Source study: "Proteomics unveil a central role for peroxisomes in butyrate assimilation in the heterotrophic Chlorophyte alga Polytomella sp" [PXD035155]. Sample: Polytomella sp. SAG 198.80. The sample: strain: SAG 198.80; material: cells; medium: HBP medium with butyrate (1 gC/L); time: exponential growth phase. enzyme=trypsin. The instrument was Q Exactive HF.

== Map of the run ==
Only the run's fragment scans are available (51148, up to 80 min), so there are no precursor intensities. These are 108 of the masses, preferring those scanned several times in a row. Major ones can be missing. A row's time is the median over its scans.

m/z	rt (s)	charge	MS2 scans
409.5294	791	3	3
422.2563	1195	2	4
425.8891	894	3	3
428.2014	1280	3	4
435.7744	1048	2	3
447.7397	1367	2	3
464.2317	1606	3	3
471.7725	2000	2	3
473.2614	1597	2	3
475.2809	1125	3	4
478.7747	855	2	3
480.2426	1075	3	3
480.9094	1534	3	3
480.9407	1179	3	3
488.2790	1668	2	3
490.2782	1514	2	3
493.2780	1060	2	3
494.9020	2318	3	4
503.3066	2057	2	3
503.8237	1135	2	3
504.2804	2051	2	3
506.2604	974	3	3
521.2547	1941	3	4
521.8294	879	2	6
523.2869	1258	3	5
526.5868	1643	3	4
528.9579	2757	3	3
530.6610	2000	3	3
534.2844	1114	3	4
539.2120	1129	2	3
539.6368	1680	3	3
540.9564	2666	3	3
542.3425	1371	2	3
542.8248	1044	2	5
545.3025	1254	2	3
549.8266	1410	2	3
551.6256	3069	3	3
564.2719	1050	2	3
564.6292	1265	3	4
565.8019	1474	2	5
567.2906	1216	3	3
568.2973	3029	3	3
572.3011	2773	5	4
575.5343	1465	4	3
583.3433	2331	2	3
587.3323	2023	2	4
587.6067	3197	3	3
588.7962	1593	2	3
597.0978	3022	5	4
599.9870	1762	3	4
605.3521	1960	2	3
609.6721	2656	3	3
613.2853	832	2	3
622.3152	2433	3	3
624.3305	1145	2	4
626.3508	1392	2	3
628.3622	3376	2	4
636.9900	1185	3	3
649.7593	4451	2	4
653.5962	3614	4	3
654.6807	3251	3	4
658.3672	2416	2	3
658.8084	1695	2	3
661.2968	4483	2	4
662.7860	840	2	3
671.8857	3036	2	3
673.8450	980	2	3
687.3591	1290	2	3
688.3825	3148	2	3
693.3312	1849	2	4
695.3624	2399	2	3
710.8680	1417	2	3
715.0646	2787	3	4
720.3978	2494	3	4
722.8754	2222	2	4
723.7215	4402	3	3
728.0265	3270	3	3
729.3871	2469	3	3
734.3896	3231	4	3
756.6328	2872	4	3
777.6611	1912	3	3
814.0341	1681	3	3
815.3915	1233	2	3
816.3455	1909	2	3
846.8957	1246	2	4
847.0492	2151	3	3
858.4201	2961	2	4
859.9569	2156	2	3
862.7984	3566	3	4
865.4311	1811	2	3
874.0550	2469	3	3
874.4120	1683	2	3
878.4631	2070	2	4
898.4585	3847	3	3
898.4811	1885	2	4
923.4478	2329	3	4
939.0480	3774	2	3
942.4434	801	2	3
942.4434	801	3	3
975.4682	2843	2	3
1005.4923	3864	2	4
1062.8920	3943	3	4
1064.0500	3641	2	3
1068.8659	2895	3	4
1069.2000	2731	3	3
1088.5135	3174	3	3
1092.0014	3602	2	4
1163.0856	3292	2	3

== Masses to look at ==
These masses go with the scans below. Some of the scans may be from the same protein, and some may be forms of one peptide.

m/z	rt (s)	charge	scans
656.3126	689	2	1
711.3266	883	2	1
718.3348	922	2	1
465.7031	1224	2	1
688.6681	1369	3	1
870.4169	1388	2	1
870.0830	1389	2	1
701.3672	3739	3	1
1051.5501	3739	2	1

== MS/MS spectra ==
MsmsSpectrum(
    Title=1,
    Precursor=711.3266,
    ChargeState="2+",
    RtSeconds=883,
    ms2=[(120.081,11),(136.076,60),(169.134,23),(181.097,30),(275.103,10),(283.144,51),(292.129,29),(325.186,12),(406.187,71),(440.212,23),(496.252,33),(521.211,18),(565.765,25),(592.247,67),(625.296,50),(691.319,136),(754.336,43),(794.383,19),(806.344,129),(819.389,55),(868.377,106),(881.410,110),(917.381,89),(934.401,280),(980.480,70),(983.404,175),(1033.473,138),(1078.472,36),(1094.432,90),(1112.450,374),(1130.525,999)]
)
Candidate peptides:
- YQPVQDVADAC[Carbamidomethyl]R, firm
Protein: H(+)-exporting diphosphatase (PPAR00522_LOCUS9440, A0A6U0VPJ2, Polytomella parva)
Peak annotations: 136.08: Imm-Y; 275.10: b2-17; 292.13: b2; 325.19: internal QPV; 406.19: y3; 440.21: internal PVQD; 521.21: y4; 565.77: y10^2; 592.25: y5; 691.32: y6; 806.34: y7; 917.38: y8-17; 934.40: y8; 1033.47: y9; 1130.53: y10

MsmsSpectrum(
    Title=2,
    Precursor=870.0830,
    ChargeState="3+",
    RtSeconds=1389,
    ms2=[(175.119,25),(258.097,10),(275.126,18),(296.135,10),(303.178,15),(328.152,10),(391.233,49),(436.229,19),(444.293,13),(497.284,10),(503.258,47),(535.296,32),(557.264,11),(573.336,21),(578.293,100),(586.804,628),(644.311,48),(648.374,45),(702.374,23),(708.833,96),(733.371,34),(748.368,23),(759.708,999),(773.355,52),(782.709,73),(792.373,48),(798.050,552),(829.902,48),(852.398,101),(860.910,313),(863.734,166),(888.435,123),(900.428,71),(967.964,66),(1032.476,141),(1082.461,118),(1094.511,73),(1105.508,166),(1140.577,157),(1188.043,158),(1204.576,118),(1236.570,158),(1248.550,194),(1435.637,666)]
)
Candidate peptides:
- SQN[Deamidated]GREYLLEEDQRGEEEVVAR selected as M+1, fair
- SQ[Deamidated]NGREYLLEEDQRGEEEVVAR selected as M+1, speculative
Protein: H(+)-exporting diphosphatase (PPAR00522_LOCUS9440, A0A6U0VPJ2, Polytomella parva)
Peak annotations, taking the likeliest candidate: 175.12: y1; 444.29: y4; 573.34: y5; 578.29: y10-17^2; 586.80: y10^2; 644.31: y11^2; 702.37: y6; 708.83: y12^2; 759.71: y19^3; 773.36: y13^2; 798.05: y20^3; 829.90: y14^2; 863.73: precursor-18^3; 888.44: y8; 967.96: y16^2; 1032.48: y17^2; 1082.46: b18^2; 1188.04: y20-17^2; 1435.64: b12

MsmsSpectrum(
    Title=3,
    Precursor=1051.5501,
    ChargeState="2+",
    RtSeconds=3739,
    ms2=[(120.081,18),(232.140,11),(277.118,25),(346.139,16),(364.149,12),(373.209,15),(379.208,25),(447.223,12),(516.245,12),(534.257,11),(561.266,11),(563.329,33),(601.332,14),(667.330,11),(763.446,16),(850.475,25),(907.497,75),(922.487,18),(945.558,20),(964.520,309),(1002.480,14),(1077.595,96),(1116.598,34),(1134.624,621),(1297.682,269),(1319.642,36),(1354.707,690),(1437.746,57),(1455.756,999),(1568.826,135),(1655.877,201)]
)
Candidate peptides:
- GLFESITGYGLGGSSIALFGR, firm
Protein: H(+)-exporting diphosphatase (PPAR00522_LOCUS9440, A0A6U0VPJ2, Polytomella parva)
Peak annotations: 120.08: Imm-F; 232.14: y2; 277.12: internal FE; 346.14: internal FES-18; 364.15: internal FES; 379.21: y3; 447.22: b4; 516.25: b5-18; 534.26: b5; 563.33: y5; 763.45: y7; 850.48: y8; 907.50: y9; 964.52: y10; 1077.60: y11; 1134.62: y12; 1297.68: y13; 1354.71: y14; 1437.75: y15-18; 1455.76: y15; 1568.83: y16; 1655.88: y17

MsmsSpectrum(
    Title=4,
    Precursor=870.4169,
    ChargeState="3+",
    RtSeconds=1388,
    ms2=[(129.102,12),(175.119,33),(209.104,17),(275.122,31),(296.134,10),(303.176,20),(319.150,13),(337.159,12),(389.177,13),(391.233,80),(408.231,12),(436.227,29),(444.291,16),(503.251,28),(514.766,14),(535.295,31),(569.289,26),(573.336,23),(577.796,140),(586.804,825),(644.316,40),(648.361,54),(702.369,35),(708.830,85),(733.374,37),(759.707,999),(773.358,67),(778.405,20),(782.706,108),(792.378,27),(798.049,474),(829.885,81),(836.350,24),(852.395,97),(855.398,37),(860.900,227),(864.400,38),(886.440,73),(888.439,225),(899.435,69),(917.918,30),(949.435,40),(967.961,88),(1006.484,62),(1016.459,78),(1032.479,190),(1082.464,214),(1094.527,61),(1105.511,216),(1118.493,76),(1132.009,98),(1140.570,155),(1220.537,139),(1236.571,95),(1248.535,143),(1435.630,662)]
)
Candidate peptides:
- SQN[Deamidated]GREYLLEEDQRGEEEVVAR selected as M+2, fair
- SQ[Deamidated]NGREYLLEEDQRGEEEVVAR selected as M+2, speculative
Protein: H(+)-exporting diphosphatase (PPAR00522_LOCUS9440, A0A6U0VPJ2, Polytomella parva)
Peak annotations, taking the likeliest candidate: 175.12: y1; 444.29: y4; 573.34: y5; 577.80: y10-18^2; 586.80: y10^2; 644.32: y11^2; 702.37: y6; 708.83: y12^2; 759.71: y19^3; 773.36: y13^2; 798.05: y20^3; 836.35: b7; 886.44: y15^2; 888.44: y8; 949.44: b8; 967.96: y16^2; 1032.48: y17^2; 1082.46: b18^2; 1132.01: b19^2; 1435.63: b12

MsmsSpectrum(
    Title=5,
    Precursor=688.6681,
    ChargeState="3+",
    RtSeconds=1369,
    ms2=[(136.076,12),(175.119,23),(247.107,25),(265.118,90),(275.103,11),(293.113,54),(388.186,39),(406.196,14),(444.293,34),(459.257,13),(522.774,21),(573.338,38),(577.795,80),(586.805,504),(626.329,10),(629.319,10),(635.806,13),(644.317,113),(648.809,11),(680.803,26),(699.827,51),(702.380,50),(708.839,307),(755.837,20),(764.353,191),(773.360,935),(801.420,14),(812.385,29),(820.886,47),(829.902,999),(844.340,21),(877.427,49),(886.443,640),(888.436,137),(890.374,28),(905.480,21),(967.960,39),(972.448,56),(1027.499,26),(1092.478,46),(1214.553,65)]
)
Candidate peptides:
- EYLLEEDQRGEEEVVAR, firm
Protein: H(+)-exporting diphosphatase (PPAR00522_LOCUS9440, A0A6U0VPJ2, Polytomella parva)
Peak annotations: 136.08: Imm-Y; 175.12: y1; 265.12: a2; 275.10: b2-18; 293.11: b2; 388.19: b3-18; 406.20: b3; 444.29: y4; 522.77: y9^2; 573.34: y5; 577.80: y10-18^2; 586.81: y10^2; 635.81: y11-17^2; 644.32: y11^2; 699.83: y12-18^2; 702.38: y6; 708.84: y12^2; 764.35: y13-18^2; 773.36: y13^2; 829.90: y14^2; 886.44: y15^2; 888.44: y8

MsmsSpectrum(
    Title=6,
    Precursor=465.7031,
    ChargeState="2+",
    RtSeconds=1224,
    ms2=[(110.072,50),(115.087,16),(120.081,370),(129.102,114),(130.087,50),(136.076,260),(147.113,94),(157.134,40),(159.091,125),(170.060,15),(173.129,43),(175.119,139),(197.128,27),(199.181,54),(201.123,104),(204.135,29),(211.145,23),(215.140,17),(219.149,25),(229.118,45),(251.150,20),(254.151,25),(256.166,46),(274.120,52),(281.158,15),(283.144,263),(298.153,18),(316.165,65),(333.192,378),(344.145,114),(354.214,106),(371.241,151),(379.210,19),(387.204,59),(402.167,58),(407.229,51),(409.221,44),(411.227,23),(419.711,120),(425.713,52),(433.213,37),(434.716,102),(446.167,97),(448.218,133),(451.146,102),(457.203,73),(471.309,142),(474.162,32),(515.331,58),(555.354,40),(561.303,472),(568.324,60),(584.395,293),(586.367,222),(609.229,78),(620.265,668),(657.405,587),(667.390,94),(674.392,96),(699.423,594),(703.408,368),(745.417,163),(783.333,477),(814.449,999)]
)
Candidate peptides:
- FYGDDWK, firm
Protein: H(+)-exporting diphosphatase (PPAR00522_LOCUS9440, A0A6U0VPJ2, Polytomella parva)
Peak annotations: 120.08: Imm-F; 129.10: y1-18; 130.09: y1-17; 136.08: Imm-Y; 147.11: y1; 159.09: Imm-W; 283.14: a2; 316.17: y2-17; 333.19: y2; 448.22: y3; 451.15: internal YGDD; 474.16: internal GDDW; 620.27: y5; 783.33: y6

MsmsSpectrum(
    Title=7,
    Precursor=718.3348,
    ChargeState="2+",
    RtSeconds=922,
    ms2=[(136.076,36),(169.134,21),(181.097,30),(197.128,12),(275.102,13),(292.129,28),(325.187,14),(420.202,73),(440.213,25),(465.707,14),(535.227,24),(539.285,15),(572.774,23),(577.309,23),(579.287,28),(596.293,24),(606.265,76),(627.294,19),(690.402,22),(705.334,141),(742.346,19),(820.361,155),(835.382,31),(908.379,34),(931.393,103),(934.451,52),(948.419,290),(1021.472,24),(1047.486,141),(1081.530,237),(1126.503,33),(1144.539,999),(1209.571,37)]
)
Against scan 1, this peptide measures about 14.02 Da heavier. Recurring here: that scan's b2. Shifted by that mass: scan 1's y3 to 420.20, y4 to 535.23, y5 to 606.27, y6 to 705.33, y7 to 820.36.
Candidate peptides:
- YQPVQDVADAC[Propionamide]R, fair
Protein: H(+)-exporting diphosphatase (PPAR00522_LOCUS9440, A0A6U0VPJ2, Polytomella parva), if the peptide is right
Peak annotations: 136.08: Imm-Y; 169.13: internal PV-28; 197.13: internal PV; 275.10: b2-17; 292.13: b2; 325.19: internal QPV; 420.20: y3; 440.21: internal PVQD; 465.71: y8-18^2; 535.23: y4; 539.29: internal PVQDV; 572.77: y10^2; 606.27: y5; 705.33: y6; 820.36: y7; 931.39: y8-17; 948.42: y8; 1047.49: y9; 1144.54: y10

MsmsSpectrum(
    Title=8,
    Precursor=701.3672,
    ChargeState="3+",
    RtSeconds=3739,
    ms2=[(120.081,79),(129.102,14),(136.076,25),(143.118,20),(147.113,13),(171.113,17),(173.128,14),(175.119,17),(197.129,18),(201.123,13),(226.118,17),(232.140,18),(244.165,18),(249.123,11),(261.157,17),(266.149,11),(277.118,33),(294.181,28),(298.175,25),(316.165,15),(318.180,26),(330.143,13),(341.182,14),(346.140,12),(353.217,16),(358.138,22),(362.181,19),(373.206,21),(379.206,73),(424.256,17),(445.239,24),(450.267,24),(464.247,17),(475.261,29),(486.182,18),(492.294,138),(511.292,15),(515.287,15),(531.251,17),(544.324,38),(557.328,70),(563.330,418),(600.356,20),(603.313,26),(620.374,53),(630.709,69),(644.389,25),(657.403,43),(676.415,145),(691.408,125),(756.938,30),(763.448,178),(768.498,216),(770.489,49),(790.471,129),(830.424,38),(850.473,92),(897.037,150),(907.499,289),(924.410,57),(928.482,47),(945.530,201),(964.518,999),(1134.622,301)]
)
The same neutral mass as scan 3, at another charge and at about the same time. The peaks in common include that scan's y2, y3, y5, y7, y8, y9, y10 and y12.
Candidate peptides:
- GLFESITGYGLGGSSIALFGR, firm
Protein: H(+)-exporting diphosphatase (PPAR00522_LOCUS9440, A0A6U0VPJ2, Polytomella parva)
Peak annotations: 120.08: Imm-F; 136.08: Imm-Y; 143.12: a2; 171.11: b2; 173.13: internal SI-28; 175.12: y1; 201.12: internal SI; 232.14: y2; 249.12: internal FE-28; 261.16: internal LF; 277.12: internal FE; 318.18: b3; 362.18: y3-17; 379.21: y3; 475.26: y4-17; 492.29: y4; 563.33: y5; 676.42: y6; 763.45: y7; 850.47: y8; 907.50: y9; 964.52: y10; 1134.62: y12

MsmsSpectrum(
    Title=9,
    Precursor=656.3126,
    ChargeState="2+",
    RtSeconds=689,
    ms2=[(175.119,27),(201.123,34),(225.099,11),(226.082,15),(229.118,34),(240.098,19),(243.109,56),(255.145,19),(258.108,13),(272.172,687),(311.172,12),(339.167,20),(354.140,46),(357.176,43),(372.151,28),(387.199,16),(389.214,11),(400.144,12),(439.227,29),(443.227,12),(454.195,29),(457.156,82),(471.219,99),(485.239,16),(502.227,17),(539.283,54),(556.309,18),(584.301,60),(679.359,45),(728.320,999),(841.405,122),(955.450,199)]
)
Candidate peptides:
- VEQNIPEDDPR, firm
Protein: H(+)-exporting diphosphatase (PPAR00522_LOCUS9440, A0A6U0VPJ2, Polytomella parva)
Peak annotations: 175.12: y1; 201.12: a2; 229.12: b2; 240.10: internal EQ-18; 243.11: internal QN; 255.15: y2-17; 258.11: internal EQ; 272.17: y2; 339.17: b3-18; 354.14: internal EQN-18; 357.18: b3; 372.15: internal EQN; 387.20: y3; 443.23: a4; 454.20: b4-17; 457.16: internal PEDD; 471.22: b4; 485.24: internal EQNI; 502.23: y4; 556.31: a5; 584.30: b5; 728.32: y6; 841.41: y7; 955.45: y8

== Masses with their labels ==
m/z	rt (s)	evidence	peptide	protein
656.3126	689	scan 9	VEQNIPEDDPR	H(+)-exporting diphosphatase (A0A6U0VPJ2)
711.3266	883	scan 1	YQPVQDVADAC[Carbamidomethyl]R	H(+)-exporting diphosphatase (A0A6U0VPJ2)
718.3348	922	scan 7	YQPVQDVADAC[Propionamide]R (uncertain)	H(+)-exporting diphosphatase (A0A6U0VPJ2), if the peptide is right
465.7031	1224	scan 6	FYGDDWK	H(+)-exporting diphosphatase (A0A6U0VPJ2)
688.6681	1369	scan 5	EYLLEEDQRGEEEVVAR	H(+)-exporting diphosphatase (A0A6U0VPJ2)
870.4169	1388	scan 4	SQN[Deamidated]GREYLLEEDQRGEEEVVAR selected as M+2 (uncertain)	H(+)-exporting diphosphatase (A0A6U0VPJ2)
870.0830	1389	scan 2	SQN[Deamidated]GREYLLEEDQRGEEEVVAR selected as M+1 (uncertain)	H(+)-exporting diphosphatase (A0A6U0VPJ2)
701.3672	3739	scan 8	GLFESITGYGLGGSSIALFGR	H(+)-exporting diphosphatase (A0A6U0VPJ2)
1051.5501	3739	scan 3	GLFESITGYGLGGSSIALFGR	H(+)-exporting diphosphatase (A0A6U0VPJ2)

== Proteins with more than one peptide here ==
- Scans 1, 2, 3, 4, 5, 6, 8 and 9: 6 peptides of H(+)-exporting diphosphatase (PPAR00522_LOCUS9440, A0A6U0VPJ2, Polytomella parva). These scans cover residues 63-84, 216-243, 263-273 and 435-446 of its 779 residues. Scan 7 may belong here too.